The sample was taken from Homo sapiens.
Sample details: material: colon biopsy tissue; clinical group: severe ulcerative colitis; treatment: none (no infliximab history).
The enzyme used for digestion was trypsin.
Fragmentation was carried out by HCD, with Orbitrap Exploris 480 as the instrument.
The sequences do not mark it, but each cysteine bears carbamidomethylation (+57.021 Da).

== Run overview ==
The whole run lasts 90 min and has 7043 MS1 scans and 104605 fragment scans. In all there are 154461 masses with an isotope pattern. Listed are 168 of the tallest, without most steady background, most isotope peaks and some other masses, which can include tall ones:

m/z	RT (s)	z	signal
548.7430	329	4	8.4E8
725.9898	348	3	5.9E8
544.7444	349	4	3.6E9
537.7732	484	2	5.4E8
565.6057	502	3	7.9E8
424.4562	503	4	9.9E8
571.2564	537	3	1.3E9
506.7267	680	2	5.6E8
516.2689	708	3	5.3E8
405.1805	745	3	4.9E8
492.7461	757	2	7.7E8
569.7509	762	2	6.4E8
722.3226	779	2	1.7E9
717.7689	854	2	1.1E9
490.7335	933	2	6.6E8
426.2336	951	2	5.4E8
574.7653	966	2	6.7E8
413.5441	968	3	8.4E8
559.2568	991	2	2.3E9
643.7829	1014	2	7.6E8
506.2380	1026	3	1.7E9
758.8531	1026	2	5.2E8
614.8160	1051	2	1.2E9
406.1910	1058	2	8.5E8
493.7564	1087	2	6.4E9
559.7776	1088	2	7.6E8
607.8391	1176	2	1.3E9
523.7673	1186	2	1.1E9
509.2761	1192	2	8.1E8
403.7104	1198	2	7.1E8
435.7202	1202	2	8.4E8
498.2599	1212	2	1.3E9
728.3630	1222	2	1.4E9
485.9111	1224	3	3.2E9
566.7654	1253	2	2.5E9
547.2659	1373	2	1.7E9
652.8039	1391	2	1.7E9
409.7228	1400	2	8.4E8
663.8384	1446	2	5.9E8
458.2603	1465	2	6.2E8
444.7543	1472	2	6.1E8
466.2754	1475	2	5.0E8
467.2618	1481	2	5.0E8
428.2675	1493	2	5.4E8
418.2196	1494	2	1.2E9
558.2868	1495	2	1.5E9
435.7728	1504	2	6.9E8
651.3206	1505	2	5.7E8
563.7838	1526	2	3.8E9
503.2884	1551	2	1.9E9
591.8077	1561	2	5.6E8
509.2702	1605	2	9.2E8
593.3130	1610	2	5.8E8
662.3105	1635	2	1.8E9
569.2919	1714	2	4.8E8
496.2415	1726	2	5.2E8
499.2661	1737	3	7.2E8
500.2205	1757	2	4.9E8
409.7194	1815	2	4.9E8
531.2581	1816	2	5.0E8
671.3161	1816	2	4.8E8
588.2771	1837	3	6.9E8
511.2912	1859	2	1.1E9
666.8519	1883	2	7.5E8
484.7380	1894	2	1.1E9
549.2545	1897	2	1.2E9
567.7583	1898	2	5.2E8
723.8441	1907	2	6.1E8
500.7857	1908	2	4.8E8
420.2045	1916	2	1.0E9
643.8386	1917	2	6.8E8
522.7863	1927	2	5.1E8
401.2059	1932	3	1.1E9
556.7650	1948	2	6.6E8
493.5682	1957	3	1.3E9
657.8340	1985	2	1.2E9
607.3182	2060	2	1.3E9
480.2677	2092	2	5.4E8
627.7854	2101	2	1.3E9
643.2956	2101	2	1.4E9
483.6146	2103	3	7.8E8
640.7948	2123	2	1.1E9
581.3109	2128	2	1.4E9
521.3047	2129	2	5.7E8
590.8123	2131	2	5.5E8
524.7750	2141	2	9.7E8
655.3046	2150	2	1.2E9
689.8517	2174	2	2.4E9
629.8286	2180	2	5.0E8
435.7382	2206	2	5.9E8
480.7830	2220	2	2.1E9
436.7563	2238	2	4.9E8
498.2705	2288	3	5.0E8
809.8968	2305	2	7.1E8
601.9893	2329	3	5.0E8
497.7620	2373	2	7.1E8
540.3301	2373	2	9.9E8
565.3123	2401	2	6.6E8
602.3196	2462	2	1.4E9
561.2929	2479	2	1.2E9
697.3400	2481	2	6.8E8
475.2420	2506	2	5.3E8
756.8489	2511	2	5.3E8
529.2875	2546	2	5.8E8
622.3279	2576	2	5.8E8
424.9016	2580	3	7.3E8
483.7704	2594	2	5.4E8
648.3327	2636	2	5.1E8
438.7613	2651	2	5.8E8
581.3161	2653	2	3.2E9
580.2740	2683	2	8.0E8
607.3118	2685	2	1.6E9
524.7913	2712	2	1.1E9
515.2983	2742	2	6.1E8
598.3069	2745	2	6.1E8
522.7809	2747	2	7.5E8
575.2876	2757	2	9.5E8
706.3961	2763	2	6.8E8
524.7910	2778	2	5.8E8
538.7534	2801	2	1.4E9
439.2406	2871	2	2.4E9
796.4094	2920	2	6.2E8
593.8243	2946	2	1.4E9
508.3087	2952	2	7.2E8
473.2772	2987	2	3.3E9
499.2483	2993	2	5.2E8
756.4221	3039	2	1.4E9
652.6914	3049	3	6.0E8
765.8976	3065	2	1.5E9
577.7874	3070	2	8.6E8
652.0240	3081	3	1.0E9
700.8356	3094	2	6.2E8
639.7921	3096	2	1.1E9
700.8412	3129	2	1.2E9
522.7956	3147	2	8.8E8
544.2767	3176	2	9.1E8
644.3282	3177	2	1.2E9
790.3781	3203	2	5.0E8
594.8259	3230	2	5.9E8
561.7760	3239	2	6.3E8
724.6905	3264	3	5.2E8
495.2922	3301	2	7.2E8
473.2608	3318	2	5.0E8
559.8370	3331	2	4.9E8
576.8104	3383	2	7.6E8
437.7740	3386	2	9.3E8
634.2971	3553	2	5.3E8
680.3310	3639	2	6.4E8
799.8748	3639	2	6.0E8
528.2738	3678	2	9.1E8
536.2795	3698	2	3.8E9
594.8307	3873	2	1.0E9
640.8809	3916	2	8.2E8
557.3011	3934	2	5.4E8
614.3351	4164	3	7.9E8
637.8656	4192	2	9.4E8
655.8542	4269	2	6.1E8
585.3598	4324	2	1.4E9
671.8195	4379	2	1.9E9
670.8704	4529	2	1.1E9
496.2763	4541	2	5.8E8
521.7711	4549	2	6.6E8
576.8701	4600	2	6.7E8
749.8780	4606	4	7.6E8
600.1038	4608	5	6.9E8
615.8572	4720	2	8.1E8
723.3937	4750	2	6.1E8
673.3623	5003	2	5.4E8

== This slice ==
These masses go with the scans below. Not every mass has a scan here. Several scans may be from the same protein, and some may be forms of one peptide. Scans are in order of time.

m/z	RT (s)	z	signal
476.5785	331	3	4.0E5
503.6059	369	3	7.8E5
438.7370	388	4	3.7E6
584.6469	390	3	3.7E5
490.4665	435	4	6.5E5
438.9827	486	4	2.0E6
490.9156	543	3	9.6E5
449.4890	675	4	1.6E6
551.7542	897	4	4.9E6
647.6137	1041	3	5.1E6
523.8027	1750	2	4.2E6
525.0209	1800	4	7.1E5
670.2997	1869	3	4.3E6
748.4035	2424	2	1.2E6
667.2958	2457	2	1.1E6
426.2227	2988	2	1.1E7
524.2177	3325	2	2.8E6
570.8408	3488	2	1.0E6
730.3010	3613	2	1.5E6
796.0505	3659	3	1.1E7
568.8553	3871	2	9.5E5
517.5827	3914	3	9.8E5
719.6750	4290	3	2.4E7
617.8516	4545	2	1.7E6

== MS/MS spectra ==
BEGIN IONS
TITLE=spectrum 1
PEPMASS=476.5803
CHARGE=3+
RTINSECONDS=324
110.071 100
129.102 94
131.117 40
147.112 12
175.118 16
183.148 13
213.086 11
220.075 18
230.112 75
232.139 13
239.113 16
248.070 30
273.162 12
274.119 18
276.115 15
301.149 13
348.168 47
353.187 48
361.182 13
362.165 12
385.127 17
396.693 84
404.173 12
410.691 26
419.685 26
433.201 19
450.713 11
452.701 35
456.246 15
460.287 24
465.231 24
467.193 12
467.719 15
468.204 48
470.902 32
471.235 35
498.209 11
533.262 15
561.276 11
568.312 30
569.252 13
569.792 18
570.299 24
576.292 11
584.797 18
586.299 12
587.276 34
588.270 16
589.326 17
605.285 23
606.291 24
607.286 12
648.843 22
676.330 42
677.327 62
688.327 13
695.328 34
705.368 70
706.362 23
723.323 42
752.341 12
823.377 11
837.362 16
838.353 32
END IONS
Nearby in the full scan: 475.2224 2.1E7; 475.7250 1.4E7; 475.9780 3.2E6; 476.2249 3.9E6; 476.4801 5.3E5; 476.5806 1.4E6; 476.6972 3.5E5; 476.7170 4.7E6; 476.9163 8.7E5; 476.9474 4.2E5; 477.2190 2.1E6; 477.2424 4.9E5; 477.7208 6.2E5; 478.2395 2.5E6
Fragment matches: y1 +R at 175.118; y2 +G at 232.139; y3 +E at 361.182; y5 +PE at 587.276; y8++ +PVK at 456.246; y10++ +QE at 584.797; y11++ +K at 648.843; y10-NH3++ at 576.292; p-NH3+++ at 470.902; p-NH3+++ isotope at 471.235
Possible identities:
1) MKQEPVKPEEGR (good, 90%)

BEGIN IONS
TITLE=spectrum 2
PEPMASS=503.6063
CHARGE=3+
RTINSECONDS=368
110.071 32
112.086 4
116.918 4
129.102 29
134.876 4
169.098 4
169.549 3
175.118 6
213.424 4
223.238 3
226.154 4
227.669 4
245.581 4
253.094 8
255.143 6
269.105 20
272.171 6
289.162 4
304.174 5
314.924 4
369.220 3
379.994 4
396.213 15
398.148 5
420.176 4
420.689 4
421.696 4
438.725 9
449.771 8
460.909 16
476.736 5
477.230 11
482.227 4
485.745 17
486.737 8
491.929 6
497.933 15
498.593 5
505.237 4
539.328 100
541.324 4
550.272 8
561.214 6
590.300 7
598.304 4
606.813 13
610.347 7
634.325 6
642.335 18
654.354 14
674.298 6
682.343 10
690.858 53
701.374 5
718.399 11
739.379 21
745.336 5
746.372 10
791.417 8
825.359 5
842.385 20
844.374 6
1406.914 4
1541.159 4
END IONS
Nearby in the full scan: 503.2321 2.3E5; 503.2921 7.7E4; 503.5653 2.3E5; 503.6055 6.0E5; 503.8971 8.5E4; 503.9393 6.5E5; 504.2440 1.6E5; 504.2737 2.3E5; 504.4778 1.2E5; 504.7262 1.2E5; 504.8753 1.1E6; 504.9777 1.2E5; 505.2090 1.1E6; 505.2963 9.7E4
Fragment matches: y1 +R at 175.118; y2 +P at 272.171; y5 +PAV at 539.328; y6 +D at 654.354; y7 +H at 791.417; y7++ at 396.213; y10++ +GNH at 550.272; y11++ +L at 606.813; y12++ +A at 642.335; y13++ +P at 690.858; y13+++ at 460.909; b2 +KP at 226.154; b7 at 718.399; b9++ +HD at 485.745; y2-NH3 at 255.143; y11-NH3++ at 598.304; y13-NH3++ at 682.343; b7-NH3 at 701.374; b9-H2O++ at 476.736; b9-NH3++ at 477.230; p-NH3+++ at 497.933; internal-PA at 169.098; internal-HD at 253.094; internal-PALGNH at 590.300; Imm-H at 110.071; Imm-R-NH3 at 112.086
Possible identities:
1) KPALGNHHDPAVPR (firm, 99%)

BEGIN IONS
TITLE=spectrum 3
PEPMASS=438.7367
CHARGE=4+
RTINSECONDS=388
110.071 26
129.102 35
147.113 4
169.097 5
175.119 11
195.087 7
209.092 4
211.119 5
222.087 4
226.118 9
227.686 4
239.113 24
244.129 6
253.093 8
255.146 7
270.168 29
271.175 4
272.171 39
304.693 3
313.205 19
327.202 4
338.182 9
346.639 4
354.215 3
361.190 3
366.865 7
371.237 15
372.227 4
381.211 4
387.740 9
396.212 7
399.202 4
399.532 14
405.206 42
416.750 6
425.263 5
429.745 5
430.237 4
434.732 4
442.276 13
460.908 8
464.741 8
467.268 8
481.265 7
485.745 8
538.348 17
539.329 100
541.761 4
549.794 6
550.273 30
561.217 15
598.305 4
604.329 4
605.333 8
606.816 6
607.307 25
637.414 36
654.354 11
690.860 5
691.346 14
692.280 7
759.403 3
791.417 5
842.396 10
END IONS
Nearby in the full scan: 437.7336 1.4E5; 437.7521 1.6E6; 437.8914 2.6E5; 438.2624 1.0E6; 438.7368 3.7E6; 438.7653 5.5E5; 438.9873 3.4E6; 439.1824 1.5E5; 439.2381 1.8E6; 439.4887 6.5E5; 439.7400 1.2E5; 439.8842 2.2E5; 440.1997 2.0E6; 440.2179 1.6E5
Compared with scan 2, the neutral mass is about 243.12 Da heavier. Shared peaks include scan 2's y5, y6, y7, y7++, y10++, y11++, y13++ and y13+++. Moved by the same mass, divided by the ion's charge: that scan's b9++ to 607.307 (b11++ here).
Fragment matches: y1 +R at 175.119; y2 +P at 272.171; y3 +V at 371.237; y4 +A at 442.276; y5 +P at 539.329; y5++ at 270.168; y6 +D at 654.354; y7 +H at 791.417; y7++ at 396.212; y8++ +H at 464.741; y10++ +GN at 550.273; y11++ +L at 606.816; y13++ +PA at 690.860; y13+++ at 460.908; b2 +DK at 244.129; b3 +K at 372.227; b6++ +PAL at 327.202; b9++ +GNH at 481.265; b10++ +H at 549.794; b10+++ at 366.865; b11++ +D at 607.307; b11+++ at 405.206; b13++ +PA at 691.346; y2-NH3 at 255.146; y10-NH3++ at 541.761; b2-H2O at 226.118; b3-H2O at 354.215; b11-H2O++ at 598.305; internal-PA at 169.097; internal-HD at 253.093; Imm-H at 110.071
Possible identities:
1) DKKPALGNHHDPAVPR (firm, 99%)

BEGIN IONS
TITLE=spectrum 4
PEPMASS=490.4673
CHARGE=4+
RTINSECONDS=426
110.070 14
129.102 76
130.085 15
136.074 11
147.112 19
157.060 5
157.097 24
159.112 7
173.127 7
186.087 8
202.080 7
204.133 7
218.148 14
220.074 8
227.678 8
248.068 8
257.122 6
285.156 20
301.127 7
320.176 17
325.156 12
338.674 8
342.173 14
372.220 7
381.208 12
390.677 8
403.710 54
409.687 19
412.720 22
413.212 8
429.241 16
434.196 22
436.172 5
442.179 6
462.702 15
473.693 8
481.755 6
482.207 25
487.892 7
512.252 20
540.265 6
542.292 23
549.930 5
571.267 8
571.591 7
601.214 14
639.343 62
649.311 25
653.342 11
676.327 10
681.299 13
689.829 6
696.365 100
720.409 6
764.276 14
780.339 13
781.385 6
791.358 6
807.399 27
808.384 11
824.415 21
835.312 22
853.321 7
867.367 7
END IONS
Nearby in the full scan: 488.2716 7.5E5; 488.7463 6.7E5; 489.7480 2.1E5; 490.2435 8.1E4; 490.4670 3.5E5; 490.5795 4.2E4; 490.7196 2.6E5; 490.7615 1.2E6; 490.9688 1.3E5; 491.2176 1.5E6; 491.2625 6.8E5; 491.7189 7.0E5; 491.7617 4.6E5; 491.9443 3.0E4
Fragment matches: -
Possible identities: no confident match

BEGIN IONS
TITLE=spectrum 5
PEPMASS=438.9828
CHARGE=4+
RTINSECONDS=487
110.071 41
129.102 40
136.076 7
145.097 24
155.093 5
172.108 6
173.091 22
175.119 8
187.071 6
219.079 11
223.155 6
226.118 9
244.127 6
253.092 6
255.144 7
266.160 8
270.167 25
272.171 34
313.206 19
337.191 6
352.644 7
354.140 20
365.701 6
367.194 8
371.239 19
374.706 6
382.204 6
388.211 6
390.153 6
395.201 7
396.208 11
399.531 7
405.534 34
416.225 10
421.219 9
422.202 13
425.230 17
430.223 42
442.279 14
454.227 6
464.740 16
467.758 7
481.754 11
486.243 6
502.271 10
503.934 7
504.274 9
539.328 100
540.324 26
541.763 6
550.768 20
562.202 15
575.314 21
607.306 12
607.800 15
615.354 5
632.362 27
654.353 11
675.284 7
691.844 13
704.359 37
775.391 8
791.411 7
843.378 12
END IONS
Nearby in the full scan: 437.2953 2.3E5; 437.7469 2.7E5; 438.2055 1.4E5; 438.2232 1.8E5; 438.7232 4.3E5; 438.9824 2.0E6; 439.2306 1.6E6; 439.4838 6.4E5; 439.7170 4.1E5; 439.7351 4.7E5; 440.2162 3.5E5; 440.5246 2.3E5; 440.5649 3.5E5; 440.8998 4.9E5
Against scan 3, the neutral mass is about 0.98 Da heavier. The peaks in common include that scan's y3, y4, y5, y5++, y6, y7, y7++ and y8++. Shifted by that mass, divided by the ion's charge: that scan's b9++ to 481.754, b10+++ to 367.194, b11++ to 607.800, b11+++ to 405.534, b13++ to 691.844.
Fragment matches: y1 +R at 175.119; y2 +P at 272.171; y3 +V at 371.239; y4 +A at 442.279; y5 +P at 539.328; y5++ at 270.167; y6 +D at 654.353; y7 +H at 791.411; y7++ at 396.208; y8++ +H at 464.740; y10++ +GN[+0.9840] at 550.768; y11++ +L at 607.306; y14+++ +KPA at 503.934; b2 +DK at 244.127; b9++ at 481.754; b10+++ +H at 367.194; b11++ +D at 607.800; b11+++ at 405.534; b13++ +PA at 691.844; y2-NH3 at 255.144; b2-H2O at 226.118; b10-NH3++ at 541.763; internal-N[+0.9840]H at 253.092; internal-N[+0.9840]HH at 390.153; internal-PALGN[+0.9840] at 454.227; Imm-H at 110.071; y14+++ isotope at 504.274
Possible identities:
1) DKKPALGN[+0.9840]HHDPAVPR (good, 95%)

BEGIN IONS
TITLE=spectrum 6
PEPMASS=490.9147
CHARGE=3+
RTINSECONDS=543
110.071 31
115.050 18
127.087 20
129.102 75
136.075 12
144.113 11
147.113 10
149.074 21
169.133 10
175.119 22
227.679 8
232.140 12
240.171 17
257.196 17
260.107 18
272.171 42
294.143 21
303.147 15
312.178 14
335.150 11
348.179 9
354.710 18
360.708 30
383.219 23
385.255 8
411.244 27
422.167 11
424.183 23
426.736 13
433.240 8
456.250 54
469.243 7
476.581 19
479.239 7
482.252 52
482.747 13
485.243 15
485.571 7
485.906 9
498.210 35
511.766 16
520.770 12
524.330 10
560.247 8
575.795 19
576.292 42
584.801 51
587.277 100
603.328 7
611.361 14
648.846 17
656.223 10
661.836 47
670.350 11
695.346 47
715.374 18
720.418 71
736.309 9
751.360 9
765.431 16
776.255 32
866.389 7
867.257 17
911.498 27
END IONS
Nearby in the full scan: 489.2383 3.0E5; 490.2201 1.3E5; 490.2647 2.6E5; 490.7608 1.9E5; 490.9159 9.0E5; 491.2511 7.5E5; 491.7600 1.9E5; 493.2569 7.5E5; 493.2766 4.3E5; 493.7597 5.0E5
Against scan 1, this peptide measures about 43.00 Da heavier. Shared peaks include that scan's y1, y2, y5, y8++ and y10++. Moved by the same mass, divided by the ion's charge: scan 1's y11++ to 670.350.
Fragment matches: y1 +R at 175.119; y2 +G at 232.140; y5 +PEE at 587.277; y5++ at 294.143; y6 +K at 715.374; y8 +PV at 911.498; y8++ at 456.250; y9++ +E at 520.770; y10++ +Q at 584.801; y11++ +K[+43.0058] at 670.350; b2 +MK[+43.0058] at 303.147; b4 +QE at 560.247; y9-H2O++ at 511.766; y10-H2O++ at 575.795; y10-NH3++ at 576.292; y11-NH3++ at 661.836; b8-H2O++ at 482.252; b8-NH3++ at 482.747; p-NH3+++ at 485.243
Possible identities:
1) MK[+43.0058]QEPVKPEEGR (good, 90%)

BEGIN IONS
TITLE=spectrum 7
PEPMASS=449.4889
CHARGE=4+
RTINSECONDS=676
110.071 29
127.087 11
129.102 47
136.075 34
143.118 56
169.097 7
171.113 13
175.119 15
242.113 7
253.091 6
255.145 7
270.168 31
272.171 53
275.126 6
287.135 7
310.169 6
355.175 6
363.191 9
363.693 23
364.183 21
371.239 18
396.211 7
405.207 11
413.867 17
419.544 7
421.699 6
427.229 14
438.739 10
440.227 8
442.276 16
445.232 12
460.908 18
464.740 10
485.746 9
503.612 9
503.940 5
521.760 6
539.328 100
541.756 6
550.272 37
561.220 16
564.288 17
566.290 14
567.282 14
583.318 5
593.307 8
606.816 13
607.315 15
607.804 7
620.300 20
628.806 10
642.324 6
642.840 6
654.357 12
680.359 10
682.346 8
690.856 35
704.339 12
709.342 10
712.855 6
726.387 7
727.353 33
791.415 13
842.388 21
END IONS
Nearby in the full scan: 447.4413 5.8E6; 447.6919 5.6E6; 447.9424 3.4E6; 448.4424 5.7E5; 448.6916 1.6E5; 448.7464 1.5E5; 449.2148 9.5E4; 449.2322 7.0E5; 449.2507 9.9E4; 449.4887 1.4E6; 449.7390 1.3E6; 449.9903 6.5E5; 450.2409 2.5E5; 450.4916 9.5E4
Against scan 3, the neutral mass is about 43.01 Da heavier. Recurring here: scan 3's y6, y7, y7++, y8++, y10++, y11++, y13++ and y13+++. Moved by the same mass, divided by the ion's charge: scan 3's b2 to 287.135, b11++ to 628.806, b11+++ to 419.544, b13++ to 712.855.
Fragment matches: y1 +R at 175.119; y2 +P at 272.171; y3 +V at 371.239; y4 +A at 442.276; y5 +P at 539.328; y5++ at 270.168; y6 +D at 654.357; y7 +H at 791.415; y7++ at 396.211; y8++ +H at 464.740; y9++ +N at 521.760; y10++ +G at 550.272; y11++ +L at 606.816; y13++ +PA at 690.856; y13+++ at 460.908; y14+++ +K at 503.612; b2 +DK[+43.0058] at 287.135; b5 +KPA at 583.318; b11++ at 628.806; b11+++ at 419.544; b13++ +PA at 712.855; y2-NH3 at 255.145; y10-NH3++ at 541.756; y13-NH3++ at 682.346; b5-NH3 at 566.290; b11-NH3++ at 620.300; b13-NH3++ at 704.339; p-NH3++++ at 445.232; internal-LG-CO at 143.118; internal-PA at 169.097; internal-LG at 171.113; internal-HD at 253.091; internal-HH at 275.126; Imm-H at 110.071; y11++ isotope at 607.315
Possible identities:
1) DK[+43.0058]KPALGNHHDPAVPR (fair, 80%)
2) DKK[+43.0058]PALGNHHDPAVPR (speculative, 5%)
3) [+43.0058]-DKKPALGNHHDPAVPR (speculative, 5%)
The doubt is over which residue is modified.

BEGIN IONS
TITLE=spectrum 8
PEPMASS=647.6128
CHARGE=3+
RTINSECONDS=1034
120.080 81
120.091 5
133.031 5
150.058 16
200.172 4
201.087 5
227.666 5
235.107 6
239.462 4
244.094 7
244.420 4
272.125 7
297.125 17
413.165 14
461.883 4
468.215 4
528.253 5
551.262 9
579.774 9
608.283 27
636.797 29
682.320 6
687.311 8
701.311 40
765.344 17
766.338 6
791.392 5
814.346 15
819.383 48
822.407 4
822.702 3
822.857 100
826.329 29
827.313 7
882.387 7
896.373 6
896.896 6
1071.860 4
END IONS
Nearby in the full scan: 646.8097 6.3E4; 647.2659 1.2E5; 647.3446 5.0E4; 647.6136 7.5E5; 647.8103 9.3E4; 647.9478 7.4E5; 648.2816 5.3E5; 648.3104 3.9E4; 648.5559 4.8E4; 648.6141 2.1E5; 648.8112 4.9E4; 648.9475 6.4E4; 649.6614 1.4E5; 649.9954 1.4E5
Fragment matches: y1 +M at 150.058; y2 +F at 297.125; b4 at 528.253; b6 +PG at 682.320; b7 +H at 819.383; b11++ at 551.262; b12++ +G at 579.774; b13++ +G at 608.283; b14++ +G at 636.797; b15++ +E at 701.311; b16++ +Q at 765.344; b17++ +D at 822.857; b17-NH3++ at 814.346; a7 at 791.392; internal-EN at 244.094; Imm-F at 120.080
Possible identities:
1) RQENPGHPGGAGGGEQDFM (firm, 99%)

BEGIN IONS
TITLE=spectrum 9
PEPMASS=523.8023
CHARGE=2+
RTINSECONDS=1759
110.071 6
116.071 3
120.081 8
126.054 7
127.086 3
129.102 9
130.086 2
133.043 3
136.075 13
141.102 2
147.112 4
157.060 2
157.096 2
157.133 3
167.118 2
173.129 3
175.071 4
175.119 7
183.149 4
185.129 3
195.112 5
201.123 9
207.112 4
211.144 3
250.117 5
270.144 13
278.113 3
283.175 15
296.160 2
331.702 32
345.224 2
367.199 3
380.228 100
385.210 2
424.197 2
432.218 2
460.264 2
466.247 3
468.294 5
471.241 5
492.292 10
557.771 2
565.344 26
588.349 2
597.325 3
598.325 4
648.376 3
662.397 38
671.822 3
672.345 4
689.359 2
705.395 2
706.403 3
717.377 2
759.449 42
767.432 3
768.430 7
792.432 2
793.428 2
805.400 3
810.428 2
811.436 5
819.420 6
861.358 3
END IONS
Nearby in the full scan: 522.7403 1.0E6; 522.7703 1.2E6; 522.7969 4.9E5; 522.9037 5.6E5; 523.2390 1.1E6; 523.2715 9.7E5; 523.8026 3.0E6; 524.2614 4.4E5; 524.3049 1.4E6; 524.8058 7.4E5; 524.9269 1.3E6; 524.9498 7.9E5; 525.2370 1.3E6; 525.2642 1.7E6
Fragment matches: y1 +R at 175.119; y4 +PPV at 468.294; y5 +P at 565.344; y5++ at 283.175; y6 +P at 662.397; y6++ at 331.702; y7 +P at 759.449; y7++ at 380.228; b2 +SS at 175.071; b4 +LP at 385.210; b2-H2O at 157.060; b3-H2O at 270.144; b4-H2O at 367.199; internal-PP-CO at 167.118; internal-SL-CO at 173.129; internal-LP-CO at 183.149; internal-PP at 195.112; internal-SL at 201.123; internal-LP at 211.144
Possible identities:
1) SSLPPPPPVR (firm, 99%)

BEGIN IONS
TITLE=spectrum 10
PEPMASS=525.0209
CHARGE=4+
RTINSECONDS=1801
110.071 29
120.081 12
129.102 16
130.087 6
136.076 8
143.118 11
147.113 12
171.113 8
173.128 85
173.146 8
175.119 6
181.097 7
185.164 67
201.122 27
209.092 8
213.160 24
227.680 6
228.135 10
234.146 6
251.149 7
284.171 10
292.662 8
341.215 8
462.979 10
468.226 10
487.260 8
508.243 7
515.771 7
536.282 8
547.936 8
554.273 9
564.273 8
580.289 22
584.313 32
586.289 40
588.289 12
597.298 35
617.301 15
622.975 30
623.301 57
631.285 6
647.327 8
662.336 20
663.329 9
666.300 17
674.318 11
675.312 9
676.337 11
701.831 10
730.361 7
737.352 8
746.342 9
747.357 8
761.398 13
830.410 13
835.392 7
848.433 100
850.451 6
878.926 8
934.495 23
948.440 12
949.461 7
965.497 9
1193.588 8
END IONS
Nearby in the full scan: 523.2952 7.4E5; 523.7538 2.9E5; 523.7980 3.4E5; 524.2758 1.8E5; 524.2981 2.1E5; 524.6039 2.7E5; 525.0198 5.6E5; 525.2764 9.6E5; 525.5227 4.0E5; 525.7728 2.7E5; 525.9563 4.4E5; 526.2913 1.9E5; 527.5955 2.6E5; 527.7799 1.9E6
Fragment matches: y1 +K at 147.113; y2 +H at 284.171; y8 at 965.497; y10 +PM at 1193.588; y10++ at 597.298; y14++ at 830.410; y15++ +P at 878.926; y15+++ at 586.289; b2 +LV at 213.160; b3 +Q at 341.215; y1-H2O at 129.102; y1-NH3 at 130.087; y10-H2O++ at 588.289; a2 at 185.164; internal-PSELH at 564.273; Imm-H at 110.071
Possible identities:
1) LVQPSELHPMACTHVLHK (good, 90%)

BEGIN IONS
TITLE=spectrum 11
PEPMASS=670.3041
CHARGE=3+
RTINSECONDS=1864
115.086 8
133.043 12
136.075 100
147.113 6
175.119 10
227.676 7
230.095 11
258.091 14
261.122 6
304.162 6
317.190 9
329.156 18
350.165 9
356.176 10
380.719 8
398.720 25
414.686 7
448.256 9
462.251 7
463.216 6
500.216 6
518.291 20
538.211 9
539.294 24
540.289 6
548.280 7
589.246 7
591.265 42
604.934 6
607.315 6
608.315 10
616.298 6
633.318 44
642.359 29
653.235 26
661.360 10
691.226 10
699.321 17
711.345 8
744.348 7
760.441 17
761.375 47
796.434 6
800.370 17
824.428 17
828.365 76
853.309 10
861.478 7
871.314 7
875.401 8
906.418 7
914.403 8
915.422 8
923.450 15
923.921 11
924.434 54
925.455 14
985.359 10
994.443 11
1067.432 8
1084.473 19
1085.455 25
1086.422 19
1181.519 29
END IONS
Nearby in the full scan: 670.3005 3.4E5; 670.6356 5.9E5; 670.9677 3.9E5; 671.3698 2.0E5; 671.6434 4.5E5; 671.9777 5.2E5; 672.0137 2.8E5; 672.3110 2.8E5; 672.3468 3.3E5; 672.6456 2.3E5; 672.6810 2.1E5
Fragment matches: y1 +R at 175.119; y2 +E at 304.162; y4 +TL at 518.291; y5 +D at 633.318; y6 +Q at 761.375; y7 +Y at 924.434; y8 +C at 1084.473; y9 +P at 1181.519; y9++ at 591.265; b3 +DGR at 329.156; b5 +PL at 539.294; b6 +C at 699.321; b6++ at 350.165; b7 +E at 828.365; b7++ at 414.686; b8++ +P at 463.216; b9 +C at 1085.455; y5-NH3 at 616.298; y6-NH3 at 744.348; y7-H2O at 906.418; b9-H2O at 1067.432; a7 at 800.370; internal-PC-CO at 230.095; internal-PC at 258.091; internal-PLCE at 500.216; Imm-C(cam) at 133.043; Imm-Y at 136.075
Possible identities:
1) DGRPLCEPCYQDTLER (good, 90%)

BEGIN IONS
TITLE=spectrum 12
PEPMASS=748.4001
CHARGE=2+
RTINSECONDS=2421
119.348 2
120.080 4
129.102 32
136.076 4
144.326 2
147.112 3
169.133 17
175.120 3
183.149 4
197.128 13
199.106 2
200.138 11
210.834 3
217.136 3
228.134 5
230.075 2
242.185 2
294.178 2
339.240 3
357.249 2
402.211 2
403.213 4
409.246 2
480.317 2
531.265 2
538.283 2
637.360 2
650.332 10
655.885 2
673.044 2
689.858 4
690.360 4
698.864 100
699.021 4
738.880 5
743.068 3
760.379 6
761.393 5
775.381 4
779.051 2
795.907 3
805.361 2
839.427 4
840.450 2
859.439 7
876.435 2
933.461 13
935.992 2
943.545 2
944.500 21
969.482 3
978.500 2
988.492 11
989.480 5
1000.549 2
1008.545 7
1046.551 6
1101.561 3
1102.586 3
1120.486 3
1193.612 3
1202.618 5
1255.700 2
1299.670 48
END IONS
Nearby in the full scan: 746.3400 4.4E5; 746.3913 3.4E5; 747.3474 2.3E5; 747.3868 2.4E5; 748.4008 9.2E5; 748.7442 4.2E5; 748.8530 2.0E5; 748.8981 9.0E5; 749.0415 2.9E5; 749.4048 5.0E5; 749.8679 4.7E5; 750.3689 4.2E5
Fragment matches: y1 +R at 175.120; y3 +PM at 403.213; y4 +Q at 531.265; y6 +TQ at 760.379; y7 +V at 859.439; y8 +E at 988.492; y9 +L at 1101.561; y10 +T at 1202.618; y11 +P at 1299.670; y11++ at 650.332; y12++ +P at 698.864; b2 +VP at 197.128; b3 +P at 294.178; b6 +TLE at 637.360; y12-H2O++ at 689.858; y12-NH3++ at 690.360; a2 at 169.133; internal-PT at 199.106; internal-PPTL at 409.246; internal-PPTLE at 538.283
Possible identities:
1) VPPTLEVTQQPMR (firm, 99%)

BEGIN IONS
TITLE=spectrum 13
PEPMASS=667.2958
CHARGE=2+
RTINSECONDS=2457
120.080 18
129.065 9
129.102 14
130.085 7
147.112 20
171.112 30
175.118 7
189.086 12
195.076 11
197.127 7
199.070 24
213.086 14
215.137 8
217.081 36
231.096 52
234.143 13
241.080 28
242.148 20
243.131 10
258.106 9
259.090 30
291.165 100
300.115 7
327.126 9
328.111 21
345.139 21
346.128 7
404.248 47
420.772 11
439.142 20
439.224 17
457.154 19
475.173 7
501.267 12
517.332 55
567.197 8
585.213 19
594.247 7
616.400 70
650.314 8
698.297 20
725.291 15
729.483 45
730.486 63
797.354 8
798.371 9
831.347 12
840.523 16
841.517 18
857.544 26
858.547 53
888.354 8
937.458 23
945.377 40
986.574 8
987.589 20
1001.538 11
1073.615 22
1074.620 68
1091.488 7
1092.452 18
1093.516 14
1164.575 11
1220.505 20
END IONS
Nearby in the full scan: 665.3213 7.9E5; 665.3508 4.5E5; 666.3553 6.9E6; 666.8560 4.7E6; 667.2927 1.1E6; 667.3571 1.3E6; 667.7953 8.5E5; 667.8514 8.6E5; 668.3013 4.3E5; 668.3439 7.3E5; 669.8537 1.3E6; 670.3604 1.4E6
Fragment matches: y1 +K at 147.112; y5 at 594.247; y6 +M at 725.291; y7 +Y at 888.354; y8 +G at 945.377; y9 +F at 1092.452; y11 +GA at 1220.505; b2 +IG at 171.112; b3 +A at 242.148; y1-H2O at 129.102; y1-NH3 at 130.085; Imm-F at 120.080
Possible identities:
1) IGAFGYMECSAK (good, 90%)
Looks chimeric with: EESEQIVLIGSK [z=2] - y2 at 234.143; b2 at 259.090; y3 at 291.165; y4 at 404.248; y5 at 517.332; y6 at 616.400; y7 at 729.483; y8 at 857.544; y10 at 1073.615

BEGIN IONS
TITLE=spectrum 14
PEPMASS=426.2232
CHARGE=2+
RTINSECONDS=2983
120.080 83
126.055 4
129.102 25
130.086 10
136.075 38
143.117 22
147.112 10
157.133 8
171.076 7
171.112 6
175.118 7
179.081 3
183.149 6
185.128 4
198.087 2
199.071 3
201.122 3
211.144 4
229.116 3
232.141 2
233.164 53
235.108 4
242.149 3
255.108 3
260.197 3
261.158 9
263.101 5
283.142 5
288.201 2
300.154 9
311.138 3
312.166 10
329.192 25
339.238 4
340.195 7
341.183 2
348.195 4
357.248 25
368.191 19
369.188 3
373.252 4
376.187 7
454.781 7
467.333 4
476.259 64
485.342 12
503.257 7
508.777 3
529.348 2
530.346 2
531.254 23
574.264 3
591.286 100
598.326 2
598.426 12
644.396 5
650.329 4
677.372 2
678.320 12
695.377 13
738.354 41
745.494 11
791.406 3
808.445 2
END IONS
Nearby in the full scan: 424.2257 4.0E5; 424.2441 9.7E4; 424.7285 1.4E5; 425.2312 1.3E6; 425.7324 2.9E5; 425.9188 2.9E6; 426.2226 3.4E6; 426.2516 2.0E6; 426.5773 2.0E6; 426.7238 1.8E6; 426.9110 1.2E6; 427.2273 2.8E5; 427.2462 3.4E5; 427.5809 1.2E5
Fragment matches: y1 +R at 175.118; y2 +G at 232.141; y3 +P at 329.192; y4 +F at 476.259; y5 +D at 591.286; y6 +F at 738.354; b2 +LF at 261.158; b3 +D at 376.187; y3-NH3 at 312.166; y5-NH3 at 574.264; a2 at 233.164; internal-FD-CO at 235.108; internal-FD at 263.101; Imm-F at 120.080
Possible identities:
1) LFDFPGR (firm, 99%)

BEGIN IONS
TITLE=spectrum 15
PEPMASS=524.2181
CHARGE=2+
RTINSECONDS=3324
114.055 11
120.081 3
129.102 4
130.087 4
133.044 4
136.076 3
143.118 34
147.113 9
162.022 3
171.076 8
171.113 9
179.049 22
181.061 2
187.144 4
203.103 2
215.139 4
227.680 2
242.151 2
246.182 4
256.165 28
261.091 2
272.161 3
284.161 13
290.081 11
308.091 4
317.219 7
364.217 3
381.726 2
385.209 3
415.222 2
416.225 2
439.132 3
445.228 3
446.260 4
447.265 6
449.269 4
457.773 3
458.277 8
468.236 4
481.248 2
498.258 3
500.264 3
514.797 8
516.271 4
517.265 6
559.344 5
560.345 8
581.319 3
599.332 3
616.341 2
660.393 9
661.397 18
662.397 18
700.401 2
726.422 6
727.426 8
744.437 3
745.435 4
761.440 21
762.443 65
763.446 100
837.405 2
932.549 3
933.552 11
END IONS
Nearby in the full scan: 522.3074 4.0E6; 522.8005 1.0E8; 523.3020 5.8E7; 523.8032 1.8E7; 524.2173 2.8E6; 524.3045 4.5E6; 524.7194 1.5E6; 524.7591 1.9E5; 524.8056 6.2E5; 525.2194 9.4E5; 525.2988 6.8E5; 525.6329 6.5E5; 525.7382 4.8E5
Against scan 13, the neutral mass is about 286.16 Da lighter. The peaks in common include that scan's b2 and b3. Moved by the same mass: scan 13's y5 to 308.091 (y2 here), y6 to 439.132 (y3 here).
Fragment matches: y1 +C at 179.049; y2 +E at 308.091; y3 +M at 439.132; b2 +IG at 171.113; b3 +A at 242.151; y2-H2O at 290.081; a2 at 143.118; Imm-F at 120.081; Imm-C(cam) at 133.044; Imm-Y at 136.076
Possible identities:
1) IGAFGYMEC (fair, 70%)
2) another sequence or form (speculative, 30%)

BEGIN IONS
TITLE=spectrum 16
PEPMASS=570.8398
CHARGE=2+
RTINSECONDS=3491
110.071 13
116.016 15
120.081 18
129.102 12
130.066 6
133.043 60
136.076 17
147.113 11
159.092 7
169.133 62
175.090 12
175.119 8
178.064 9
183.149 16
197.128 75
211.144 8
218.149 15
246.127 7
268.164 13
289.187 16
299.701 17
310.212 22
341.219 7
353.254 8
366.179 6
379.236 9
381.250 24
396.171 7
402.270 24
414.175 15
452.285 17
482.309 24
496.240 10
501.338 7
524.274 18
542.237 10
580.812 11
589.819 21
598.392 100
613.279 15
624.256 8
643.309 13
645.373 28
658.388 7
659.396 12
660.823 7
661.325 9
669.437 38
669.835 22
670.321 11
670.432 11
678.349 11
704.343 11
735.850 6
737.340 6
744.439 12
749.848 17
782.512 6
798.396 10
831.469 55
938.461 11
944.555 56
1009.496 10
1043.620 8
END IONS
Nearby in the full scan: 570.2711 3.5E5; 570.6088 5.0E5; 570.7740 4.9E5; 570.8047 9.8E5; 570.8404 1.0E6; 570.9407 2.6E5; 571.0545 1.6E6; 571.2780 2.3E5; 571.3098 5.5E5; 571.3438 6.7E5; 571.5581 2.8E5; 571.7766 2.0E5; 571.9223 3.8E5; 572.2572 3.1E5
Fragment matches: y1 +R at 175.119; y4 +PPI at 482.309; y5 +Y at 645.373; y6 +V at 744.439; y7 +S at 831.469; y8 +I at 944.555; y9 +V at 1043.620; b2 +PV at 197.128; b3 +I at 310.212; b4-H2O at 379.236; a2 at 169.133; Imm-Y at 136.076
Possible identities:
1) PVISVYPPIR (firm, 99%)

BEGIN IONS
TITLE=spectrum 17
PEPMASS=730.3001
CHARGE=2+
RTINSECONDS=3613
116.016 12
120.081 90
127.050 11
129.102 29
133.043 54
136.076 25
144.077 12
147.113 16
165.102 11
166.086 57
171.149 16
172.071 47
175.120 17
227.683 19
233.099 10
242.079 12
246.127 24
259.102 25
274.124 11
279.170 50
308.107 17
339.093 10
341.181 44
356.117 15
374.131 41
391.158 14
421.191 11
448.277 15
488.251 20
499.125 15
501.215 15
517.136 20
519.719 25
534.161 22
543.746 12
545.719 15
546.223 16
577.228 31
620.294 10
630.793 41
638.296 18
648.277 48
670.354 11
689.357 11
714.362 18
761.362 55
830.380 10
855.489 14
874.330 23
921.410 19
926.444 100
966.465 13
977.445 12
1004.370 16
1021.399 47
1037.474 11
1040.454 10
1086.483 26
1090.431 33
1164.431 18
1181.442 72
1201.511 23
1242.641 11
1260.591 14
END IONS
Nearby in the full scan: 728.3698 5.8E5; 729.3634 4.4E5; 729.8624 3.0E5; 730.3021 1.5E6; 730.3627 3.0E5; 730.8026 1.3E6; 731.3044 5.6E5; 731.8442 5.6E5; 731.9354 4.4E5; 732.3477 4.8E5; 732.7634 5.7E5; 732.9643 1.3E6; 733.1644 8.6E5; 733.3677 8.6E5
Fragment matches: -
Possible identities: no peptide assigned

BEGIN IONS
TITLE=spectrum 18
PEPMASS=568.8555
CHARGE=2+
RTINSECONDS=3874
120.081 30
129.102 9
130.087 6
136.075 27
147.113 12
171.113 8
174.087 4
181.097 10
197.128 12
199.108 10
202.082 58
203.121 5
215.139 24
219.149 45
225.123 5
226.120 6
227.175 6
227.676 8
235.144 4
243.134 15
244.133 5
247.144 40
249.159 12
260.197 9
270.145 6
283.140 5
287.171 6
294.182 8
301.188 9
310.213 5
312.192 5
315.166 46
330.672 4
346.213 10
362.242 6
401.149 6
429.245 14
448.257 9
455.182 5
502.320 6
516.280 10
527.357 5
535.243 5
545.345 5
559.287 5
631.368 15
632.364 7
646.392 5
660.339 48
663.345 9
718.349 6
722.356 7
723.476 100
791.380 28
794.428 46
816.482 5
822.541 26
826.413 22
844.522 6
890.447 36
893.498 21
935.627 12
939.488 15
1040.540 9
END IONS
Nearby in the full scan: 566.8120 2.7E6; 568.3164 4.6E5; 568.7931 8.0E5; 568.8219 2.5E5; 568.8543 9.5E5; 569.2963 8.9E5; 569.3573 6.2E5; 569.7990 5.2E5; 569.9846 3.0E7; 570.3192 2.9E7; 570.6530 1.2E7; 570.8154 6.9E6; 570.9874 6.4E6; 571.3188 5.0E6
Fragment matches: y1 +K at 147.113; y3 +GP at 301.188; y5 +LL at 527.357; y7 +PV at 723.476; y7++ at 362.242; y8 +V at 822.541; y9 +I at 935.627; b2 +SN at 202.082; b3 +I at 315.166; y1-H2O at 129.102; y1-NH3 at 130.087; a2 at 174.087; a3 at 287.171; internal-IVP at 310.213
Possible identities:
1) SNIVPVLLGPK (firm, 99%)

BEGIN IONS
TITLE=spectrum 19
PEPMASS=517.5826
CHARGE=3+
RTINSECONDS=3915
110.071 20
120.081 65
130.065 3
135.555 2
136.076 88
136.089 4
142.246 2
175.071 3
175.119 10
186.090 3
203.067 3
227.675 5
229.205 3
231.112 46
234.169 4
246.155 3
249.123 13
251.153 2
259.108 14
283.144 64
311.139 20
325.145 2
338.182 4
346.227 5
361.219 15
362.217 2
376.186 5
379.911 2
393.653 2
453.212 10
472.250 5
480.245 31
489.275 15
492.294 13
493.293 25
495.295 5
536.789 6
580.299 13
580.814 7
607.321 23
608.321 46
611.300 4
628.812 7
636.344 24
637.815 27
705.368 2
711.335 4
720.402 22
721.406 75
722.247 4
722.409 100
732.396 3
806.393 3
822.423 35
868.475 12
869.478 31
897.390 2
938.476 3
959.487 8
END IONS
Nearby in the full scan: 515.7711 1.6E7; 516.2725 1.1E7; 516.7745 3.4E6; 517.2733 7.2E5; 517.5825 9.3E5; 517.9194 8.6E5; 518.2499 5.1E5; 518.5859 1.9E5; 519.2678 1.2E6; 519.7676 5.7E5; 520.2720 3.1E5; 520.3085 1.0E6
Fragment matches: y1 +R at 175.119; y3 +SV at 361.219; y4 +Q at 489.275; y5 +F at 636.344; y6 +W at 822.423; y7 +H at 959.487; y7++ at 480.245; y8++ +L at 536.789; y9++ +S at 580.299; y10++ +D at 637.815; y4-NH3 at 472.250; y10-H2O++ at 628.812; b2-H2O at 259.108; b7-H2O at 897.390; a2 at 249.123; internal-SLH at 338.182; internal-DSLH at 453.212; Imm-H at 110.071; Imm-F at 120.081
Possible identities:
1) EFDSLHWFQSVR (firm, 99%)

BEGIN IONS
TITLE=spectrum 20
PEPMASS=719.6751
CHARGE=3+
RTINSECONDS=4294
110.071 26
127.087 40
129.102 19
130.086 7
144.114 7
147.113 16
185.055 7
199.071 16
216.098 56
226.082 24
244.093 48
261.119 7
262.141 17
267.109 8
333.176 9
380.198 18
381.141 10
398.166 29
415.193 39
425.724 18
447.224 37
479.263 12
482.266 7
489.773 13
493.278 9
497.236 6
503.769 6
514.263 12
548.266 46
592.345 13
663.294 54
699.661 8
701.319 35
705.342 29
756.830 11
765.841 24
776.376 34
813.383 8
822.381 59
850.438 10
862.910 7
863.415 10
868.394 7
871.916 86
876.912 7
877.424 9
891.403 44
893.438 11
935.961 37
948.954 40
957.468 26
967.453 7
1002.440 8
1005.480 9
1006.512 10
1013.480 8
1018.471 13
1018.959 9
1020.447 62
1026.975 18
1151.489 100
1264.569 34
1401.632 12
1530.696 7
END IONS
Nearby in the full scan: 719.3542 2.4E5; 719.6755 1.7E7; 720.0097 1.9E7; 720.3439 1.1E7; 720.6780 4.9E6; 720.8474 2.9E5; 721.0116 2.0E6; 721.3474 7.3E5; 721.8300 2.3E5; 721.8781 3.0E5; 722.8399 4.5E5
Fragment matches: -
Possible identities: none found

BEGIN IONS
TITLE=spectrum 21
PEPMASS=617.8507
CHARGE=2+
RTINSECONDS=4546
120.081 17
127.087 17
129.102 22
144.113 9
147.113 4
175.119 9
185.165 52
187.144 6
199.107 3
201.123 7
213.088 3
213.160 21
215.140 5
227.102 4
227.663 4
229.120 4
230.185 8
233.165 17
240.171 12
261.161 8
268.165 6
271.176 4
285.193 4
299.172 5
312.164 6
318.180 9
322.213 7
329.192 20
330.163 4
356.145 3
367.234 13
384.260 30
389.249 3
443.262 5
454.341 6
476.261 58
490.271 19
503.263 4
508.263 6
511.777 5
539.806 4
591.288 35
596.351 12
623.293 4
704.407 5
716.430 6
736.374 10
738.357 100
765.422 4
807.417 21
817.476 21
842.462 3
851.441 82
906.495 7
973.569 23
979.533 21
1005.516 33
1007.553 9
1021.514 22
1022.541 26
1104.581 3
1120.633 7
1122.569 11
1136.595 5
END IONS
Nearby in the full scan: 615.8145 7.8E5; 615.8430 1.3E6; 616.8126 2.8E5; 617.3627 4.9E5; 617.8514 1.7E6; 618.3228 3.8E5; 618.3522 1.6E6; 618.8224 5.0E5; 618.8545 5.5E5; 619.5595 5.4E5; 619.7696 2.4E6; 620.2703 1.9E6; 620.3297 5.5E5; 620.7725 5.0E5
Against scan 14, this peptide measures about 383.25 Da heavier. Shared peaks include scan 14's y1, y3, y4, y5 and y6.
Fragment matches: y1 +R at 175.119; y3 +PG at 329.192; y4 +F at 476.261; y5 +D at 591.288; y6 +F at 738.357; y7 +L at 851.441; y8 +K[+43.0058] at 1022.541; y8++ at 511.777; b2 +LV at 213.160; b3 +K[+43.0058] at 384.260; y3-NH3 at 312.164; y8-NH3 at 1005.516; y8-NH3++ at 503.263; y9-NH3 at 1104.581; b3-NH3 at 367.234; a2 at 185.165; internal-LF-CO at 233.165; internal-LF at 261.161; internal-VK[+43.0058] at 271.176; internal-K[+43.0058]L at 285.193; Imm-F at 120.081
Possible identities:
1) LVK[+43.0058]LFDFPGR (good, 90%)

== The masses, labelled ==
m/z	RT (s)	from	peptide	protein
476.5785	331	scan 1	MKQEPVKPEEGR	RHOA
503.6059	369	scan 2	KPALGNHHDPAVPR	APBB1IP
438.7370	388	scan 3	DKKPALGNHHDPAVPR	APBB1IP
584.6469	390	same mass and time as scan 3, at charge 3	DKKPALGNHHDPAVPR	APBB1IP
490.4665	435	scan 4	not assigned	-
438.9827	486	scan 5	DKKPALGN[+0.9840]HHDPAVPR	APBB1IP
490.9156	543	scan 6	MK[+43.0058]QEPVKPEEGR	RHOA
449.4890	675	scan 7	DK[+43.0058]KPALGNHHDPAVPR (site uncertain)	APBB1IP
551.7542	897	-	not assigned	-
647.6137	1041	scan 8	RQENPGHPGGAGGGEQDFM	APBB1IP
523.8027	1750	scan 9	SSLPPPPPVR	APBB1IP
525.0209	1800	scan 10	LVQPSELHPMACTHVLHK	RNF214
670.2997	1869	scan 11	DGRPLCEPCYQDTLER	FBLIM1
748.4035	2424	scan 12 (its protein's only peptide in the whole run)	VPPTLEVTQQPMR	SIRPG (or a close relative) (rests on one peptide)
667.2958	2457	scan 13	IGAFGYMECSAK	RHOA
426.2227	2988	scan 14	LFDFPGR	RCC2
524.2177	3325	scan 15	IGAFGYMEC (uncertain)	RHOA, if the peptide is right
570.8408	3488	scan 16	PVISVYPPIR	VPS37A
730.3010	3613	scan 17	not assigned	-
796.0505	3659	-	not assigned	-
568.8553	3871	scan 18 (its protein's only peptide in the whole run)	SNIVPVLLGPK	IL18R1 (rests on one peptide)
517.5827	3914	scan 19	EFDSLHWFQSVR	WASHC4
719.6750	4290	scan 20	not assigned	-
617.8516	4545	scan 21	LVK[+43.0058]LFDFPGR	RCC2

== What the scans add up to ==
- Scans 1, 6 and 13: 2 peptides of Transforming protein RhoA (RHOA, P61586). These scans cover residues 134-145 and 151-162 of its 193 residues. Scan 15 may belong here too.
- Scans 2, 3, 5, 7, 8 and 9: 4 peptides of Amyloid beta A4 precursor protein-binding family B member 1-interacting protein (APBB1IP, Q7Z5R6). These scans cover residues 492-507, 514-523 and 633-651 of its 666 residues.
- Scans 14 and 21: 2 peptides of Protein RCC2 (RCC2, Q9P258). These scans cover residues 375-384 of its 522 residues.